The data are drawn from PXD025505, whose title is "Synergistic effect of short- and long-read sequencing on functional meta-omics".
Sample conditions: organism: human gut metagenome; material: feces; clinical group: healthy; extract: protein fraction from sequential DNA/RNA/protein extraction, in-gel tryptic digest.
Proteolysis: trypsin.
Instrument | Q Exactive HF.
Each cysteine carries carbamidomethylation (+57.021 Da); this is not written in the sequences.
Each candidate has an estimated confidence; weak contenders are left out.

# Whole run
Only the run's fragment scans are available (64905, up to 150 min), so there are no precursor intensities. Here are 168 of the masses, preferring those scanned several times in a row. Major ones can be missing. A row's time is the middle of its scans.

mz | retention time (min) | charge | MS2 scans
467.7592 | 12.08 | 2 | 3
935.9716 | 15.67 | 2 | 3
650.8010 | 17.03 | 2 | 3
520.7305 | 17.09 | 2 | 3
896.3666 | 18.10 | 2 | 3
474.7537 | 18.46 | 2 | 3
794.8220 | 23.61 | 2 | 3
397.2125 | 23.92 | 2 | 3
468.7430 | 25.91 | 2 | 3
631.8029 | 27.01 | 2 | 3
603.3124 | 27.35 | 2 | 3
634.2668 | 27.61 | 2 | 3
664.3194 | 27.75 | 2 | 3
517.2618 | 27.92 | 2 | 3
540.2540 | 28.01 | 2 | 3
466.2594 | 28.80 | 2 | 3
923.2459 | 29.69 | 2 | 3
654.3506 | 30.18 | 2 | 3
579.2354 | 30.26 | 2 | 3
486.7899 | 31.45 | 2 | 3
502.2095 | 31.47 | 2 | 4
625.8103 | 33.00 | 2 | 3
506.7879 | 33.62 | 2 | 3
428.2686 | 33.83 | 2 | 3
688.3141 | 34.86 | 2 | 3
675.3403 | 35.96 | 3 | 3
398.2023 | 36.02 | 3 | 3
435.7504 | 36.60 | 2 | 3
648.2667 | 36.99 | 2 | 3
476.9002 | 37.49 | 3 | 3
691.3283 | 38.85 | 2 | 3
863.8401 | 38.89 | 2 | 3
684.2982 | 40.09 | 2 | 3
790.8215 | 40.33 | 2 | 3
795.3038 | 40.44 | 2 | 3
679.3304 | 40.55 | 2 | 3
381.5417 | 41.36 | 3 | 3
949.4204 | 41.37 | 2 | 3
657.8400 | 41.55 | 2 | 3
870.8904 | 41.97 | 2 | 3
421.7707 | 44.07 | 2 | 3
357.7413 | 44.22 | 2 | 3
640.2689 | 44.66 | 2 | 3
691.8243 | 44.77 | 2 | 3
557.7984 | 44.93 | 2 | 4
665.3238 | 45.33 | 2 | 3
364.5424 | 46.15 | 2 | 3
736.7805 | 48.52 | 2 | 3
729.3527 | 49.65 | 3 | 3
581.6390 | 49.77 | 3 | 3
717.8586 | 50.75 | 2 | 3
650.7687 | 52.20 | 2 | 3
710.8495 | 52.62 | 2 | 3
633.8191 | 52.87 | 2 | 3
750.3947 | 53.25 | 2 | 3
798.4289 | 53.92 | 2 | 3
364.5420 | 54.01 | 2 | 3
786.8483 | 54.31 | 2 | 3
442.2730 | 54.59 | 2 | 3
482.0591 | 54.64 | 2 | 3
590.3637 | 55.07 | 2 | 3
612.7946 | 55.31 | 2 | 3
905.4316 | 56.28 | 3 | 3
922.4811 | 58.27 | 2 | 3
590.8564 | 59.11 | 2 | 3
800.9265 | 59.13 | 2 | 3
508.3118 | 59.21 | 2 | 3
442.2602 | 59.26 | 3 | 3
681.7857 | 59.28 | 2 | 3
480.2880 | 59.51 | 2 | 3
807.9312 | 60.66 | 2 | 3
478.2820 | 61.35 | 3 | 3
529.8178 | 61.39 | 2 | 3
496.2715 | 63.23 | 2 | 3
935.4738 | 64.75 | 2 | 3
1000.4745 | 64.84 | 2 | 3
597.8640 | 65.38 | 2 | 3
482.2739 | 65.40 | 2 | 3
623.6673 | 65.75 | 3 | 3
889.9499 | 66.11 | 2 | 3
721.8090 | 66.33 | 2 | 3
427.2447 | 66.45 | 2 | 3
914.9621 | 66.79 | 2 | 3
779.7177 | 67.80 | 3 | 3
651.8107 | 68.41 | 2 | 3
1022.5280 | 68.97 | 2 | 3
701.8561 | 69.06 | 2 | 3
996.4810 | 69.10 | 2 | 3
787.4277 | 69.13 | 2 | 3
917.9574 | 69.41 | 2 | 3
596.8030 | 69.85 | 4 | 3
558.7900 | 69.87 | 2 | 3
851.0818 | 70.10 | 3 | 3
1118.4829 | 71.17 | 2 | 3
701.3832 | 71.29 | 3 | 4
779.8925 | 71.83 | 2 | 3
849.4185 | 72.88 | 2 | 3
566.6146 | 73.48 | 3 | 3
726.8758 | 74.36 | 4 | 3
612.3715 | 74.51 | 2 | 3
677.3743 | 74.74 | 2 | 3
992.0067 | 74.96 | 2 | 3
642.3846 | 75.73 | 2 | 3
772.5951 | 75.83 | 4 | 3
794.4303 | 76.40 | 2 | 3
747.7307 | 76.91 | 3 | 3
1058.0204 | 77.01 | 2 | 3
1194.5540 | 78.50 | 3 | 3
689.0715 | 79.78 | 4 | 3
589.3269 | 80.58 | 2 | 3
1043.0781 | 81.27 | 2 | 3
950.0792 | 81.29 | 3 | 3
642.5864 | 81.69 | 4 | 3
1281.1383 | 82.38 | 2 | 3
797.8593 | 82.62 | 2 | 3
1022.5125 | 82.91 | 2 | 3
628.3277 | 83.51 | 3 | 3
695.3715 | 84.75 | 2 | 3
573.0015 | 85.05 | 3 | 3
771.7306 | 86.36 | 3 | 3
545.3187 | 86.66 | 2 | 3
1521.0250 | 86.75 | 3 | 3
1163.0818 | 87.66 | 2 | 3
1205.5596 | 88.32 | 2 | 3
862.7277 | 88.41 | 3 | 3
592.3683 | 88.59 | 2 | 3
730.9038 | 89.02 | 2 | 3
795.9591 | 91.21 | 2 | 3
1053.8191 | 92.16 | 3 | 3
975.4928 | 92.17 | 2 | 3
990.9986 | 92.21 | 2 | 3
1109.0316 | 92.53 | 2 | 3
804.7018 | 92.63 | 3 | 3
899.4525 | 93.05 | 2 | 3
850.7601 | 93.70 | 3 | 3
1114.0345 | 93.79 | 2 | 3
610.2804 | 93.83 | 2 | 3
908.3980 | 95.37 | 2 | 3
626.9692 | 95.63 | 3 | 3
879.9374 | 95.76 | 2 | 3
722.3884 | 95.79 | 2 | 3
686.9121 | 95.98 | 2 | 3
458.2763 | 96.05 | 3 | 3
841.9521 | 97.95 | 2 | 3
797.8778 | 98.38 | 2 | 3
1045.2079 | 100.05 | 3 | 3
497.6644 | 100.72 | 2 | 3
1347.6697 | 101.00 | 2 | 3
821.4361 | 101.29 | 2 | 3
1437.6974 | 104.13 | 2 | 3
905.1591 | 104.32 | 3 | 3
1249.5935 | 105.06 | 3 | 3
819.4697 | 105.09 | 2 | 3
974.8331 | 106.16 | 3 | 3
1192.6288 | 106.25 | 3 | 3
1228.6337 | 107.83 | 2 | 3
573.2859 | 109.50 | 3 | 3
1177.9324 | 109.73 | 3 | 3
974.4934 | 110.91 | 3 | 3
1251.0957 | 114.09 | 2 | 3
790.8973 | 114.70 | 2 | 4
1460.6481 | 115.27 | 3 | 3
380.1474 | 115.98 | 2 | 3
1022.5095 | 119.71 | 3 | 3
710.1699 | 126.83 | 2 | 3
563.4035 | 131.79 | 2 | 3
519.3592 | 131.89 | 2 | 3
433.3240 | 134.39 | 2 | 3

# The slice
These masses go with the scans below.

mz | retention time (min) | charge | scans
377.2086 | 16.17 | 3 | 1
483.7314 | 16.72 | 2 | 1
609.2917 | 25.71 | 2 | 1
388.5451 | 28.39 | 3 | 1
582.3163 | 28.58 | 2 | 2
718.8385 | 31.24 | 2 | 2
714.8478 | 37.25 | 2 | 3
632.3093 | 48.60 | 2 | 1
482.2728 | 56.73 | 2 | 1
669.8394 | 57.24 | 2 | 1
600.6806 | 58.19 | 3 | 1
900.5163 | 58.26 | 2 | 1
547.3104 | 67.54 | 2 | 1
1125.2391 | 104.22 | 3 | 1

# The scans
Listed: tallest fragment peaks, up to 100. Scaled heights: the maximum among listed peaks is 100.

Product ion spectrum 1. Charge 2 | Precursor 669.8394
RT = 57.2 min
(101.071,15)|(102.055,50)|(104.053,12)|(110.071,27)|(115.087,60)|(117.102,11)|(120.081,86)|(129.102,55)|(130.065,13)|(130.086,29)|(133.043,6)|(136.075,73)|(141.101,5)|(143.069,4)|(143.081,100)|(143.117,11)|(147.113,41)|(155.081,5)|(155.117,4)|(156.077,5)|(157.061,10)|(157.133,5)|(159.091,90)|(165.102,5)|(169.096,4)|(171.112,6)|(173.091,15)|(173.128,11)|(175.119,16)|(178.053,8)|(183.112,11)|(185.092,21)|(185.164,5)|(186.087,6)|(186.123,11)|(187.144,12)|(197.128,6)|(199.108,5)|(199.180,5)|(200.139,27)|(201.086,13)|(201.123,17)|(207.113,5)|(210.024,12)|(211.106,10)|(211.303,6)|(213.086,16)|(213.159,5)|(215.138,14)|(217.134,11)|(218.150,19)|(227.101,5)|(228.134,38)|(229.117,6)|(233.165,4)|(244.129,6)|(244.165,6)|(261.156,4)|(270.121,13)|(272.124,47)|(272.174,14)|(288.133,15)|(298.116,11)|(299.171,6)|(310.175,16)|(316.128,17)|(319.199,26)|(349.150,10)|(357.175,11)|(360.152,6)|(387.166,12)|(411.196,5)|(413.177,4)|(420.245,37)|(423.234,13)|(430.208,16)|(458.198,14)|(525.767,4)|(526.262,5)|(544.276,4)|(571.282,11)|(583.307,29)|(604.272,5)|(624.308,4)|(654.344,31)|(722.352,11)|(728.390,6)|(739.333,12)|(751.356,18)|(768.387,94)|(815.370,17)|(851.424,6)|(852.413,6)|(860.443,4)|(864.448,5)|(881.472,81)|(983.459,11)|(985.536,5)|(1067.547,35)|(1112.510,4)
Call: AAEWLNAYTTAK
Conf.: 99%
Marked peaks:
* 147.113 = y1
* 218.150 = y2
* 319.199 = y3
* 420.245 = y4
* 583.307 = y5
* 654.344 = y6
* 768.387 = y7
* 881.472 = y8
* 1067.547 = y9
* 143.081 = b2
* 272.124 = b3
* 458.198 = b4
* 571.282 = b5
* 129.102 = y1-H2O
* 130.086 = y1-NH3
* 200.139 = y2-H2O
* 201.123 = y2-NH3
* 751.356 = y7-NH3
* 864.448 = y8-NH3
* 525.767 = y9-NH3 2+
* 739.333 = b7-NH3
* 115.087 = a2
* 244.129 = a3
* 430.208 = a4
* 155.081 = internal TA-H2O
* 173.091 = internal TA
* 186.087 = internal NA
* 201.086 = internal AE
* 228.134 = internal LN
* 288.133 = internal EW-CO
* 298.116 = internal EW-H2O
* 299.171 = internal LNA
* 316.128 = internal EW
* 349.150 = internal NAY
* 387.166 = internal AEW
* 102.055 = imm(E)
* 136.075 = imm(Y)
* 159.091 = imm(W)

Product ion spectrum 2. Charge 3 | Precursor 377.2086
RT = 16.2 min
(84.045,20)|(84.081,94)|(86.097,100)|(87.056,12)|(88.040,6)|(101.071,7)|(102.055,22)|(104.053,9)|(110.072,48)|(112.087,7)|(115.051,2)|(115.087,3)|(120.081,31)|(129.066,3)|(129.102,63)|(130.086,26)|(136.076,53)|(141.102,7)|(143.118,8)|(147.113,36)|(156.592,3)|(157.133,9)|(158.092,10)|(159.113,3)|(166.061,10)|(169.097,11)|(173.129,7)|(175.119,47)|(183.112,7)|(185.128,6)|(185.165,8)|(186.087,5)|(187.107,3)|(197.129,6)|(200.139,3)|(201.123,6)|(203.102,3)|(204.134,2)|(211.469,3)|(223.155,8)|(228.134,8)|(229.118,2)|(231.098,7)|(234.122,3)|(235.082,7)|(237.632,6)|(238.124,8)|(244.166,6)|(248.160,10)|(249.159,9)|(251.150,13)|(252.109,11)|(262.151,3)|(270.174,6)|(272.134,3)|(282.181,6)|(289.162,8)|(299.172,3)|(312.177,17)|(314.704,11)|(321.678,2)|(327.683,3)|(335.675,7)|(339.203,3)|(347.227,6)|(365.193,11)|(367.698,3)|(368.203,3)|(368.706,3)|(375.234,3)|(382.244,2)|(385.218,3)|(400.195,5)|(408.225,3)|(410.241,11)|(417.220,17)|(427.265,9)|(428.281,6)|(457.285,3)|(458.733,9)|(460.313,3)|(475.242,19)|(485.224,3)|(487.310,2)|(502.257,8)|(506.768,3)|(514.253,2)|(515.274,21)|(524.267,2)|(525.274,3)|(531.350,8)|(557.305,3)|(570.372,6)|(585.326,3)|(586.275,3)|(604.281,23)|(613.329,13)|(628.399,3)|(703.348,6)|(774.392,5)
Call: KLNAVEYHR
Conf.: 99%
Marked peaks:
* 175.119 = y1
* 312.177 = y2
* 156.592 = y2 2+
* 475.242 = y3
* 238.124 = y3 2+
* 604.281 = y4
* 703.348 = y5
* 774.392 = y6
* 427.265 = b4
* 158.092 = y1-NH3
* 586.275 = y4-H2O
* 339.203 = b3-NH3
* 410.241 = b4-NH3
* 299.172 = internal LNA
* 84.045 = imm(E-H2O)
* 84.081 = imm(K-NH3)
* 86.097 = imm(L/I)
* 87.056 = imm(N)
* 102.055 = imm(E)
* 110.072 = imm(H)
* 112.087 = imm(R-NH3)
* 136.076 = imm(Y)

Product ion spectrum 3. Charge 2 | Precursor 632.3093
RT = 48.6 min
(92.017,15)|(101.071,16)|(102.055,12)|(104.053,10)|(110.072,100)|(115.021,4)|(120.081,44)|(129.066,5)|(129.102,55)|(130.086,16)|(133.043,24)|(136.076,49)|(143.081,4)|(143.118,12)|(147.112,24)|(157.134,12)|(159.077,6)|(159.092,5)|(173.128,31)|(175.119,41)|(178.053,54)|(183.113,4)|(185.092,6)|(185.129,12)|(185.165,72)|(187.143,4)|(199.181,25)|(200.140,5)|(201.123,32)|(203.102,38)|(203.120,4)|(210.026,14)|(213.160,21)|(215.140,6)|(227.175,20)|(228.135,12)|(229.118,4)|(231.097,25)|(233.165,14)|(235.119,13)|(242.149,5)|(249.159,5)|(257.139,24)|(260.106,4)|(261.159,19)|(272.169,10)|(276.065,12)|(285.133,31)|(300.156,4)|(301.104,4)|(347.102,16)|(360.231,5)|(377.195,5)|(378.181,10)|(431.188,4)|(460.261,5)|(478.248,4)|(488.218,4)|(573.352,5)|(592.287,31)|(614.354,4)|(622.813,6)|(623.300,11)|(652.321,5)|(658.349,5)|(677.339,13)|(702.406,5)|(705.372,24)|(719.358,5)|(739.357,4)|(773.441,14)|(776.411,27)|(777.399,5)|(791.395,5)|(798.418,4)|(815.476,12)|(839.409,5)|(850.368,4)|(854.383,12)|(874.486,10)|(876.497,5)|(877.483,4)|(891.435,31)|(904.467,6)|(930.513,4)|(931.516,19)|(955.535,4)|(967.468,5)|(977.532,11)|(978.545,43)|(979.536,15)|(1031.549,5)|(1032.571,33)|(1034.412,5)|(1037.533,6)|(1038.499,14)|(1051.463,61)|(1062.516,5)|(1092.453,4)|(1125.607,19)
Call: LVCDAINTAMR
Conf.: 99%
Marked peaks:
* 175.119 = y1
* 377.195 = y3
* 478.248 = y4
* 592.287 = y5
* 705.372 = y6
* 776.411 = y7
* 891.435 = y8
* 1051.463 = y9
* 213.160 = b2
* 488.218 = b4
* 185.165 = a2
* 300.156 = internal DAI
* 347.102 = internal CDA
* 104.053 = imm(M)
* 133.043 = imm(C(cam))

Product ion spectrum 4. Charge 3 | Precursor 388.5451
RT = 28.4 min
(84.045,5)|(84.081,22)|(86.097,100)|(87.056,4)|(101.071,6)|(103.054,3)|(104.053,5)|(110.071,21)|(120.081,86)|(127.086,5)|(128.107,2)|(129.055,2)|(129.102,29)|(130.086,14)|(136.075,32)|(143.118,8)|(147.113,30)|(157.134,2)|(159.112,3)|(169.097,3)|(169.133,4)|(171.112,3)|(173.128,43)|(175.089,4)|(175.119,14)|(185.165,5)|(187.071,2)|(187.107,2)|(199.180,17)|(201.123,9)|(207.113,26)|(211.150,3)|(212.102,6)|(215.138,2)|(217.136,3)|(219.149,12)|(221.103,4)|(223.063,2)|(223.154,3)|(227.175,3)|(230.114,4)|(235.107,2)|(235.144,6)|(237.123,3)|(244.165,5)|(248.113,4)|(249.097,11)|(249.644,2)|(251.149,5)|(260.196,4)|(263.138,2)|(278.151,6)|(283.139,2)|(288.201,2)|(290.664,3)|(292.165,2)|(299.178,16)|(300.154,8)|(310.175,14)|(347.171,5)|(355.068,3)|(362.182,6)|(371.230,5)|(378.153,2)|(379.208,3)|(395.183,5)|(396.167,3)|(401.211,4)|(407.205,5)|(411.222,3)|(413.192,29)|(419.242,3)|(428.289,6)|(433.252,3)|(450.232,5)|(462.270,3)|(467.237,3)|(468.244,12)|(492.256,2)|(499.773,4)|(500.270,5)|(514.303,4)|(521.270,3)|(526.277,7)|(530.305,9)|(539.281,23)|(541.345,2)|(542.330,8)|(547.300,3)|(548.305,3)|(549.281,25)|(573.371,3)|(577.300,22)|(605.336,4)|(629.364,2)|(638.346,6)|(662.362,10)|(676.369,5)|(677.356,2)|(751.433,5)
Call: FQHLVAGTYK
Conf.: 99%
Marked peaks:
* 147.113 = y1
* 310.175 = y2
* 411.222 = y3
* 468.244 = y4
* 539.281 = y5
* 638.346 = y6
* 751.433 = y7
* 251.149 = y7 3+
* 413.192 = b3
* 526.277 = b4
* 129.102 = y1-H2O
* 130.086 = y1-NH3
* 292.165 = y2-H2O
* 450.232 = y4-H2O
* 521.270 = y5-H2O
* 499.773 = y9-H2O 2+
* 500.270 = y9-NH3 2+
* 395.183 = b3-H2O
* 396.167 = b3-NH3
* 143.118 = internal VA-CO
* 171.112 = internal VA
* 212.102 = internal AGT-H2O
* 230.114 = internal AGT
* 379.208 = internal QHL
* 84.045 = imm(Q-NH3)
* 84.081 = imm(K-NH3)
* 86.097 = imm(L/I)
* 101.071 = imm(Q)
* 110.071 = imm(H)
* 120.081 = imm(F)
* 136.075 = imm(Y)

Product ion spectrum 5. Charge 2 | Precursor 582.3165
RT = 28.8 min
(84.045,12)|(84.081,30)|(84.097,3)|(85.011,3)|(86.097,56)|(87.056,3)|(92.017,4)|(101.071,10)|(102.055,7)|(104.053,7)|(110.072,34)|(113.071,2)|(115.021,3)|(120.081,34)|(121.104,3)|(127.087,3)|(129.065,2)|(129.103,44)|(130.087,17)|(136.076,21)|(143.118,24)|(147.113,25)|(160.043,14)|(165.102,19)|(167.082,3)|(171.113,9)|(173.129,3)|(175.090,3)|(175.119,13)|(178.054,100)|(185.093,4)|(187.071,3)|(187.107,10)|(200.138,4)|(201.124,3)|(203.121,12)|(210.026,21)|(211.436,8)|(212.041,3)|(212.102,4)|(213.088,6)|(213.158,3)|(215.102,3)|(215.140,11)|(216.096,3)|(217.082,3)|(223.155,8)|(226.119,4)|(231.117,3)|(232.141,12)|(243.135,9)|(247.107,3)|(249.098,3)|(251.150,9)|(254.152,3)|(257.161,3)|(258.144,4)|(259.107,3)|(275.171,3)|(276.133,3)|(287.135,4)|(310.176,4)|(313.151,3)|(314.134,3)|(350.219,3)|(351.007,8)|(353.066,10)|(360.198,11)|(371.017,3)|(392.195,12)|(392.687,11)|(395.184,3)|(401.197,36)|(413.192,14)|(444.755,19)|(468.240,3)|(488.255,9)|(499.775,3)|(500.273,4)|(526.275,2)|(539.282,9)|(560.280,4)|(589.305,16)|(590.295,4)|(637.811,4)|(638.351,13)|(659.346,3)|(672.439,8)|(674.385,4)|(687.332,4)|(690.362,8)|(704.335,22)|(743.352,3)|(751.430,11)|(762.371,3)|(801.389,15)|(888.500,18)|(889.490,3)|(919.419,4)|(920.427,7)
The same neutral mass as scan 4, at another charge and at about the same time. Shared peaks include scan 4's b3, b4, y1, y2, y4, y5, y6 and y7.
Call: FQHLVAGTYK
Conf.: 99%
Marked peaks:
* 147.113 = y1
* 310.176 = y2
* 468.240 = y4
* 539.282 = y5
* 638.351 = y6
* 751.430 = y7
* 888.500 = y8
* 444.755 = y8 2+
* 276.133 = b2
* 413.192 = b3
* 526.275 = b4
* 129.103 = y1-H2O
* 130.087 = y1-NH3
* 499.775 = y9-H2O 2+
* 500.273 = y9-NH3 2+
* 259.107 = b2-NH3
* 395.184 = b3-H2O
* 350.219 = internal HLV
* 84.045 = imm(Q-NH3)
* 84.081 = imm(K-NH3)
* 86.097 = imm(L/I)
* 101.071 = imm(Q)
* 110.072 = imm(H)
* 120.081 = imm(F)
* 136.076 = imm(Y)

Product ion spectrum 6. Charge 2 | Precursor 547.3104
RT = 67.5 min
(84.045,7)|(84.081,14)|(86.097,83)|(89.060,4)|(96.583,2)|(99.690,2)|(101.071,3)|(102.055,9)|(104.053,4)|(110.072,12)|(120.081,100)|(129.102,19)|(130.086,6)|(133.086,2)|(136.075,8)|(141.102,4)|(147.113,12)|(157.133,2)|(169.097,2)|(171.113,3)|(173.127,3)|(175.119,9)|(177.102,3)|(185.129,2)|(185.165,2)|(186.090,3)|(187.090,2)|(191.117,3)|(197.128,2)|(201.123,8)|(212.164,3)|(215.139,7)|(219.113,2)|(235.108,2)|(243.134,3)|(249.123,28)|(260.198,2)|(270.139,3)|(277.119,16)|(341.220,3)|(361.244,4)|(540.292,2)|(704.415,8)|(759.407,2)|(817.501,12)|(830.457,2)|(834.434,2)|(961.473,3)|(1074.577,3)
Call: no peptide assigned

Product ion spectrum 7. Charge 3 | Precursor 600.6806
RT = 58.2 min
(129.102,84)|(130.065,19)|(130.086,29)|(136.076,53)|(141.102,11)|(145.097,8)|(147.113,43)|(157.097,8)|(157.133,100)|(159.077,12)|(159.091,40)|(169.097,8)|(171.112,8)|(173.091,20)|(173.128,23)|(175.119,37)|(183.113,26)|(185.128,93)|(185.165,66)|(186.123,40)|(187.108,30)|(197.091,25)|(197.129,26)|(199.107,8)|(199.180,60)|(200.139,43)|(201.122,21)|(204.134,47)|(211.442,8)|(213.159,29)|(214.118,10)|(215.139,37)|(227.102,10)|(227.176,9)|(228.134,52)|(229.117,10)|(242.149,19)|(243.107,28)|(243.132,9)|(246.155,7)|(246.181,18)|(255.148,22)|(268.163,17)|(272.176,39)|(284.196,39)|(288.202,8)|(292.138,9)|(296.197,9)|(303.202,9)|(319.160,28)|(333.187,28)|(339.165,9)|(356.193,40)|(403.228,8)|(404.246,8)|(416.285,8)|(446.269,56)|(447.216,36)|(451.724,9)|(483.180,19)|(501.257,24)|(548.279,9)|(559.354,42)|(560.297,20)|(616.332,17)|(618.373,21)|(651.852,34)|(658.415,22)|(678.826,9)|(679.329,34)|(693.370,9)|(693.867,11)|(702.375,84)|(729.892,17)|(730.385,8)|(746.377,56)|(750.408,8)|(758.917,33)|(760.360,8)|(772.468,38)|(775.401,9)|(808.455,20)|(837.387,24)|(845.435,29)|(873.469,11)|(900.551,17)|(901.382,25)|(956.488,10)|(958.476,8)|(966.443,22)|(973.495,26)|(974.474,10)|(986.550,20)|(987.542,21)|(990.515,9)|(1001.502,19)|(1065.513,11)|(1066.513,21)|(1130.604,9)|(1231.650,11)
Call: ALVITATDDKNVILSAR
Conf.: 99%
Marked peaks:
* 175.119 = y1
* 246.155 = y2
* 333.187 = y3
* 446.269 = y4
* 559.354 = y5
* 658.415 = y6
* 772.468 = y7
* 900.551 = y8
* 1130.604 = y10
* 1231.650 = y11
* 616.332 = y11 2+
* 651.852 = y12 2+
* 702.375 = y13 2+
* 758.917 = y14 2+
* 808.455 = y15 2+
* 185.128 = b2
* 284.196 = b3
* 693.370 = y13-H2O 2+
* 693.867 = y13-NH3 2+
* 750.408 = y14-NH3 2+
* 157.133 = a2

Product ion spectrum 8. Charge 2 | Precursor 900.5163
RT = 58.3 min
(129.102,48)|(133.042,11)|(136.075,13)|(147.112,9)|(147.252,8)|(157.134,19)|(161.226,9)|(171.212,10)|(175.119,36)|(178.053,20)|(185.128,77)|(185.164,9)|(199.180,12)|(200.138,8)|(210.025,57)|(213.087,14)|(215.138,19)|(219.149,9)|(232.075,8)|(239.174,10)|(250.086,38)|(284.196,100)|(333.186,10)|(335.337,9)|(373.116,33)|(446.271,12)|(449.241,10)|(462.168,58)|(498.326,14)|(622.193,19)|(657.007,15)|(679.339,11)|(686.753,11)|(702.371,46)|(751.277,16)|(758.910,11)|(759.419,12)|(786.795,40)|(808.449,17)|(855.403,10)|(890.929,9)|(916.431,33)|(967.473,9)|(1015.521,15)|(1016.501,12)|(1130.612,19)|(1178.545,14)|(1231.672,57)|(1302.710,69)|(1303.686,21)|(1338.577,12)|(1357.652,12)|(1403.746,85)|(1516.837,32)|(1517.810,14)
The same neutral mass as scan 7, in a different charge state and at about the same time. The peaks in common include scan 7's y1, y3, y4, y10, y11, y13 2+, y14 2+ and y15 2+.
Call: ALVITATDDKNVILSAR
Conf.: 99%
Marked peaks:
* 175.119 = y1
* 333.186 = y3
* 446.271 = y4
* 1130.612 = y10
* 1231.672 = y11
* 1302.710 = y12
* 1403.746 = y13
* 702.371 = y13 2+
* 1516.837 = y14
* 758.910 = y14 2+
* 808.449 = y15 2+
* 185.128 = b2
* 284.196 = b3
* 498.326 = b5
* 157.134 = a2
* 215.138 = internal IT
* 759.419 = y14 2+ isotope

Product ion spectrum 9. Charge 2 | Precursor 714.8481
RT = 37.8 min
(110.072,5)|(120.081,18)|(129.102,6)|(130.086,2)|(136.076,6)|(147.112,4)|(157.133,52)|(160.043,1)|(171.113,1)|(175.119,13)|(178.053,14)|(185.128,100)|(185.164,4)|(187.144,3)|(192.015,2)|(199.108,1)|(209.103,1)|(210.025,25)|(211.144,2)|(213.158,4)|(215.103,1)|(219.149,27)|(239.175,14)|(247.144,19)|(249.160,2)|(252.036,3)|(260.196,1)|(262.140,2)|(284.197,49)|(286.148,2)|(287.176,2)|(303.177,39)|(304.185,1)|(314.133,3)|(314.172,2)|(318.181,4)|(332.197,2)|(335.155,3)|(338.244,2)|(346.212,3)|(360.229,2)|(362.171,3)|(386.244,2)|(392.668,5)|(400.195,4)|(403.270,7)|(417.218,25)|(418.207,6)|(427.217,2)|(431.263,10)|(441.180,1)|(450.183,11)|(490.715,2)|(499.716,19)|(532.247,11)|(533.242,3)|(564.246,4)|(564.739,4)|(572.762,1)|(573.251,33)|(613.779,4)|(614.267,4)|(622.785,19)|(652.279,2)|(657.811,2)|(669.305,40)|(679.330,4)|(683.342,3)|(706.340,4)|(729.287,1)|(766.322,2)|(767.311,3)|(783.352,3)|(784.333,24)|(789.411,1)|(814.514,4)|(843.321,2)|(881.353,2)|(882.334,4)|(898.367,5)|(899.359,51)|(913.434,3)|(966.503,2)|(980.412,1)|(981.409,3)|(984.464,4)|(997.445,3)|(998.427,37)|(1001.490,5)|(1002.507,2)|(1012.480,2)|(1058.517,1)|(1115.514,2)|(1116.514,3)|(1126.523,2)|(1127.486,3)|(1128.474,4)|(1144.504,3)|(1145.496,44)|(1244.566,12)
Call: ALEMATEHLEER
Conf.: 90%
Marked peaks:
* 175.119 = y1
* 683.342 = y5
* 913.434 = y7
* 984.464 = y8
* 1115.514 = y9
* 1244.566 = y10
* 622.785 = y10 2+
* 679.330 = y11 2+
* 185.128 = b2
* 314.172 = b3
* 286.148 = y2-H2O
* 613.779 = y10-H2O 2+
* 614.267 = y10-NH3 2+
* 157.133 = a2
* 706.340 = prec-NH3 2+
* 110.072 = imm(H)
* 1116.514 = y9 isotope

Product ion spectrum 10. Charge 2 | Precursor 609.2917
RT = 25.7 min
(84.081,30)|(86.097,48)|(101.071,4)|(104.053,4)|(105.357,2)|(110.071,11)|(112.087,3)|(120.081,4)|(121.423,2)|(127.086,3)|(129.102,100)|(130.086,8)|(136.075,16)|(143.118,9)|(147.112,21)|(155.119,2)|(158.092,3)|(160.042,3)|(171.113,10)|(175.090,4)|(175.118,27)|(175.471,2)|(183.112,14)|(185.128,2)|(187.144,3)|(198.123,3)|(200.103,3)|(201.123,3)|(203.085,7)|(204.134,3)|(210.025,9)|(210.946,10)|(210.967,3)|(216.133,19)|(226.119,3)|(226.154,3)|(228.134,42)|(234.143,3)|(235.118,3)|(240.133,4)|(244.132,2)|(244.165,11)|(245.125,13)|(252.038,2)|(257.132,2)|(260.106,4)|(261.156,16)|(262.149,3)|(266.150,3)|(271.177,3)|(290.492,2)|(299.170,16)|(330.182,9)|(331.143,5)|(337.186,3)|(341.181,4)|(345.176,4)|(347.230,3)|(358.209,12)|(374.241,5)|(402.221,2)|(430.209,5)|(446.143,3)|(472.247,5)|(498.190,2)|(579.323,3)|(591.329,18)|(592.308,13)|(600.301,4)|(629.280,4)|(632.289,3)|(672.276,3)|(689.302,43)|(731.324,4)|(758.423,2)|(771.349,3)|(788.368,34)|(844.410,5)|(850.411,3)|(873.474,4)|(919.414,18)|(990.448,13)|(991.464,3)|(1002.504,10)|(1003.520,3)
Call: GAVAMVGCNNPK
Conf.: 99%
Marked peaks:
* 147.112 = y1
* 244.165 = y2
* 358.209 = y3
* 472.247 = y4
* 632.289 = y5
* 689.302 = y6
* 788.368 = y7
* 919.414 = y8
* 990.448 = y9
* 228.134 = b3
* 299.170 = b4
* 430.209 = b5
* 129.102 = y1-H2O
* 130.086 = y1-NH3
* 226.154 = y2-H2O
* 341.181 = y3-NH3
* 672.276 = y6-NH3
* 771.349 = y7-NH3
* 101.071 = a2
* 271.177 = a4
* 446.143 = internal GCNN
* 84.081 = imm(K-NH3)
* 104.053 = imm(M)

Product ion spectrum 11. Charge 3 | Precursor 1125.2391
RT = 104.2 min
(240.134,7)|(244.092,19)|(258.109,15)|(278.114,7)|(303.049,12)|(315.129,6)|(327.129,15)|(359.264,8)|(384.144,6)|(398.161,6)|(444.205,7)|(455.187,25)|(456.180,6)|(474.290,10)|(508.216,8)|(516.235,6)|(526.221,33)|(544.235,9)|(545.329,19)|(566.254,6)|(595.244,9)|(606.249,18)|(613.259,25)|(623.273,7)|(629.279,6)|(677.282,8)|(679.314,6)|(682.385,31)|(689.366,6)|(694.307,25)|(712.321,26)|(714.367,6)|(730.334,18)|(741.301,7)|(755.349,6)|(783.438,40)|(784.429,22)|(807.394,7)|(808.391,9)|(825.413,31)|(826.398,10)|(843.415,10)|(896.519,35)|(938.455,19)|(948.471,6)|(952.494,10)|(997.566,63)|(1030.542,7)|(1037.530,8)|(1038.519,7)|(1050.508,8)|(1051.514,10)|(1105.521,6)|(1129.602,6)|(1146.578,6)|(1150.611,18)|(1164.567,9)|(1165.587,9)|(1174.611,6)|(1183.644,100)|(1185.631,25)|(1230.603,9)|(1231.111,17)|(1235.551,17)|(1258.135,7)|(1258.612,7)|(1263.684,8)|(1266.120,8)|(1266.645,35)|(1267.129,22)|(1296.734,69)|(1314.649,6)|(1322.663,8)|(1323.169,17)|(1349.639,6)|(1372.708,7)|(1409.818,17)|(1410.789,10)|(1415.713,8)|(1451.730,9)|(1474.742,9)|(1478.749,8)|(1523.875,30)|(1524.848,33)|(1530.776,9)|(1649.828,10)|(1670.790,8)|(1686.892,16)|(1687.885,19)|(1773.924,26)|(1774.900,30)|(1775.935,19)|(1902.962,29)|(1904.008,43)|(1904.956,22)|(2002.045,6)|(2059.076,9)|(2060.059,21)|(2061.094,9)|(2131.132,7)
Call: GAGEGTASVIANSEAGVESYNIIWTLTHADIVK
Conf.: 99%
Marked peaks:
* 359.264 = y3
* 474.290 = y4
* 545.329 = y5
* 682.385 = y6
* 783.438 = y7
* 896.519 = y8
* 997.566 = y9
* 1183.644 = y10
* 1296.734 = y11
* 1409.818 = y12
* 1523.875 = y13
* 1686.892 = y14
* 1773.924 = y15
* 1902.962 = y16
* 2002.045 = y17
* 2059.076 = y18
* 1230.603 = y22 2+
* 1266.120 = y23 2+
* 1322.663 = y24 2+
* 1415.713 = y26 2+
* 315.129 = b4
* 544.235 = b7
* 730.334 = b9
* 843.415 = b10
* 1649.828 = y32-H2O 2+
* 455.187 = b6-H2O
* 526.221 = b7-H2O
* 613.259 = b8-H2O
* 712.321 = b9-H2O
* 825.413 = b10-H2O
* 516.235 = a7
* 244.092 = internal GEG
* 258.109 = internal AGE
* 278.114 = internal YN
* 1231.111 = y22 2+ isotope
* 1323.169 = y24 2+ isotope
* 1687.885 = y14 isotope

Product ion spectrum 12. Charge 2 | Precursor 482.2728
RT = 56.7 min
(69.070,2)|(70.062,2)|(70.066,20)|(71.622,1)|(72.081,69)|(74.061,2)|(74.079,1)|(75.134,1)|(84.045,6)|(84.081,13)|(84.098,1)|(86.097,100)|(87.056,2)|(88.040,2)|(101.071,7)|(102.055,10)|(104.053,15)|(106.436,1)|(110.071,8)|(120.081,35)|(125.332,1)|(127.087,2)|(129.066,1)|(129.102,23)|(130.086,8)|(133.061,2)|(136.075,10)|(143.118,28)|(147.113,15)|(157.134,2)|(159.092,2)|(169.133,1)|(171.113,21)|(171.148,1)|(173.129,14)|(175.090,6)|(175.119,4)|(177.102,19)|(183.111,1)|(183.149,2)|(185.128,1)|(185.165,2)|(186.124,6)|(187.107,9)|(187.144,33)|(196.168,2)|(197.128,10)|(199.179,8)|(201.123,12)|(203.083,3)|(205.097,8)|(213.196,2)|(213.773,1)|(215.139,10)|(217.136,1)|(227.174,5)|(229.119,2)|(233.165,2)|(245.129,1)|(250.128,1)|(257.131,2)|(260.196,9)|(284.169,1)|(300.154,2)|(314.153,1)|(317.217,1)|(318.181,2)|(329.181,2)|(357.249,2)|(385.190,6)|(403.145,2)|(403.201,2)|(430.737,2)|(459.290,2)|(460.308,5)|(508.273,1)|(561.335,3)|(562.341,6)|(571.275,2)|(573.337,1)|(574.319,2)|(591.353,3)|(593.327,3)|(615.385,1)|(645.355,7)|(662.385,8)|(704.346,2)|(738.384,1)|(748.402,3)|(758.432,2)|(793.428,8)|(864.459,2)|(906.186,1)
Call: VAMAMSILK
Conf.: 99%
Marked peaks:
* 147.113 = y1
* 260.196 = y2
* 460.308 = y4
* 591.353 = y5
* 662.385 = y6
* 793.428 = y7
* 864.459 = y8
* 171.113 = b2
* 704.346 = b7
* 129.102 = y1-H2O
* 130.086 = y1-NH3
* 573.337 = y5-H2O
* 574.319 = y5-NH3
* 645.355 = y6-NH3
* 143.118 = a2
* 173.129 = internal SI-CO
* 175.090 = internal AM-CO
* 183.111 = internal SI-H2O
* 199.179 = internal IL-CO
* 201.123 = internal SI
* 203.083 = internal AM
* 227.174 = internal IL
* 403.201 = internal AMSI
* 72.081 = imm(V)
* 84.081 = imm(K-NH3)
* 86.097 = imm(L/I)
* 104.053 = imm(M)

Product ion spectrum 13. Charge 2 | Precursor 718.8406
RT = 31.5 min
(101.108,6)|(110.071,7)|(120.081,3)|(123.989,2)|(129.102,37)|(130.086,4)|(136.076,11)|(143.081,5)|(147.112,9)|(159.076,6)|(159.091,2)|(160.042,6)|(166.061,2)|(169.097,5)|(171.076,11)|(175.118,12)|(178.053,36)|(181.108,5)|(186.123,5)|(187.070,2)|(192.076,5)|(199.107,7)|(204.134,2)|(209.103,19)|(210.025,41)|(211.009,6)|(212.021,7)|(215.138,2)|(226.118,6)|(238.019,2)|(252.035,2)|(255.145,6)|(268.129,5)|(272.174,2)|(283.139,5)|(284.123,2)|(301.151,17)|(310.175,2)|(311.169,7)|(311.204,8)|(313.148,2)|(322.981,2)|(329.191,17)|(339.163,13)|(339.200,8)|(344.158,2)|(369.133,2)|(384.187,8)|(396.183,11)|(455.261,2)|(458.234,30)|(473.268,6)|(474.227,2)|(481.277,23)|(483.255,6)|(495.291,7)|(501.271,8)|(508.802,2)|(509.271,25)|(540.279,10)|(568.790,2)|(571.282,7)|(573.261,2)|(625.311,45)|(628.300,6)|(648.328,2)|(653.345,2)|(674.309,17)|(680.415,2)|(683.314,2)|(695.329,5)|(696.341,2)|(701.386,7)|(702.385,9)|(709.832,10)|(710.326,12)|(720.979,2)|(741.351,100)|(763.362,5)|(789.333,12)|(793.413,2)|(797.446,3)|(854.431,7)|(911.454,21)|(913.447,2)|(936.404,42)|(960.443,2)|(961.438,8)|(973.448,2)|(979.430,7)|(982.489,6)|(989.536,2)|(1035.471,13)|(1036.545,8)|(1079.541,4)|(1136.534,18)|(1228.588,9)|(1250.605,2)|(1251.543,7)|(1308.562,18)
Call: KGDTVFDTDEGPR
Conf.: 90%
Marked peaks:
* 175.118 = y1
* 272.174 = y2
* 329.191 = y3
* 458.234 = y4
* 573.261 = y5
* 674.309 = y6
* 789.333 = y7
* 936.404 = y8
* 1035.471 = y9
* 1136.534 = y10
* 1251.543 = y11
* 1308.562 = y12
* 186.123 = b2
* 301.151 = b3
* 501.271 = b5
* 648.328 = b6
* 763.362 = b7
* 979.430 = b9
* 255.145 = y2-NH3
* 169.097 = b2-NH3
* 283.139 = b3-H2O
* 284.123 = b3-NH3
* 384.187 = b4-H2O
* 483.255 = b5-H2O
* 961.438 = b9-H2O
* 101.108 = a1
* 473.268 = a5
* 709.832 = prec-H2O 2+
* 710.326 = prec-NH3 2+
* 120.081 = imm(F)

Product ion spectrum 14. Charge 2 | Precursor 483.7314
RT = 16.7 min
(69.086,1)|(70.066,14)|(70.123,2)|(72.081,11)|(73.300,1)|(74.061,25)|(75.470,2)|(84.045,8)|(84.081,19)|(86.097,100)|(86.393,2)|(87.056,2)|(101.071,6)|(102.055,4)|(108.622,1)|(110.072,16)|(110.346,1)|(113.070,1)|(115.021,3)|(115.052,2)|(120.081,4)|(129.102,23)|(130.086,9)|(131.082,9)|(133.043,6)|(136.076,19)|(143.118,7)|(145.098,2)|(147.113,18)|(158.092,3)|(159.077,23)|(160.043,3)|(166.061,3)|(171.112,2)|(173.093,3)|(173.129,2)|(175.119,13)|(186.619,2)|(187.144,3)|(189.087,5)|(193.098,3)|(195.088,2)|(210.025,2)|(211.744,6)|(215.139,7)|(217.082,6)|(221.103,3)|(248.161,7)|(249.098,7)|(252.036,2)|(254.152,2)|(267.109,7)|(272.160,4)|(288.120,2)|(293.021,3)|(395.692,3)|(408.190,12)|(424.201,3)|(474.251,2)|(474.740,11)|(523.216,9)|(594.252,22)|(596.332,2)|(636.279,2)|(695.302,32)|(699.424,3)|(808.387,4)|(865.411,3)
Call: TGLTADCTK
Conf.: 99%
Marked peaks:
* 147.113 = y1
* 248.161 = y2
* 408.190 = y3
* 523.216 = y4
* 594.252 = y5
* 695.302 = y6
* 808.387 = y7
* 865.411 = y8
* 159.077 = b2
* 272.160 = b3
* 129.102 = y1-H2O
* 130.086 = y1-NH3
* 395.692 = y7-H2O 2+
* 424.201 = y8-H2O 2+
* 254.152 = b3-H2O
* 74.061 = a1
* 131.082 = a2
* 143.118 = internal GL-CO
* 145.098 = internal TA-CO
* 171.112 = internal GL
* 173.093 = internal TA
* 187.144 = internal LT-CO
* 215.139 = internal LT
* 288.120 = internal TAD
* 84.081 = imm(K-NH3)
* 86.097 = imm(L/I)
* 133.043 = imm(C(cam))

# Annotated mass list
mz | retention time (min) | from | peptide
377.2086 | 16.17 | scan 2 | KLNAVEYHR
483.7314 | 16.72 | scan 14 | TGLTADCTK
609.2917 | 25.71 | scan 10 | GAVAMVGCNNPK
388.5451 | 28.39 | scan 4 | FQHLVAGTYK
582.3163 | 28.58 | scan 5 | FQHLVAGTYK
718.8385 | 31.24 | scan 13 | KGDTVFDTDEGPR
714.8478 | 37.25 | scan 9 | ALEMATEHLEER
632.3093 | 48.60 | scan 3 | LVCDAINTAMR
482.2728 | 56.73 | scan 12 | VAMAMSILK
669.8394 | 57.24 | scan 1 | AAEWLNAYTTAK
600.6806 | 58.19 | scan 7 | ALVITATDDKNVILSAR
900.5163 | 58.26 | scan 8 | ALVITATDDKNVILSAR
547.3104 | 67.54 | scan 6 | unknown
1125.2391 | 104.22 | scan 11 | GAGEGTASVIANSEAGVESYNIIWTLTHADIVK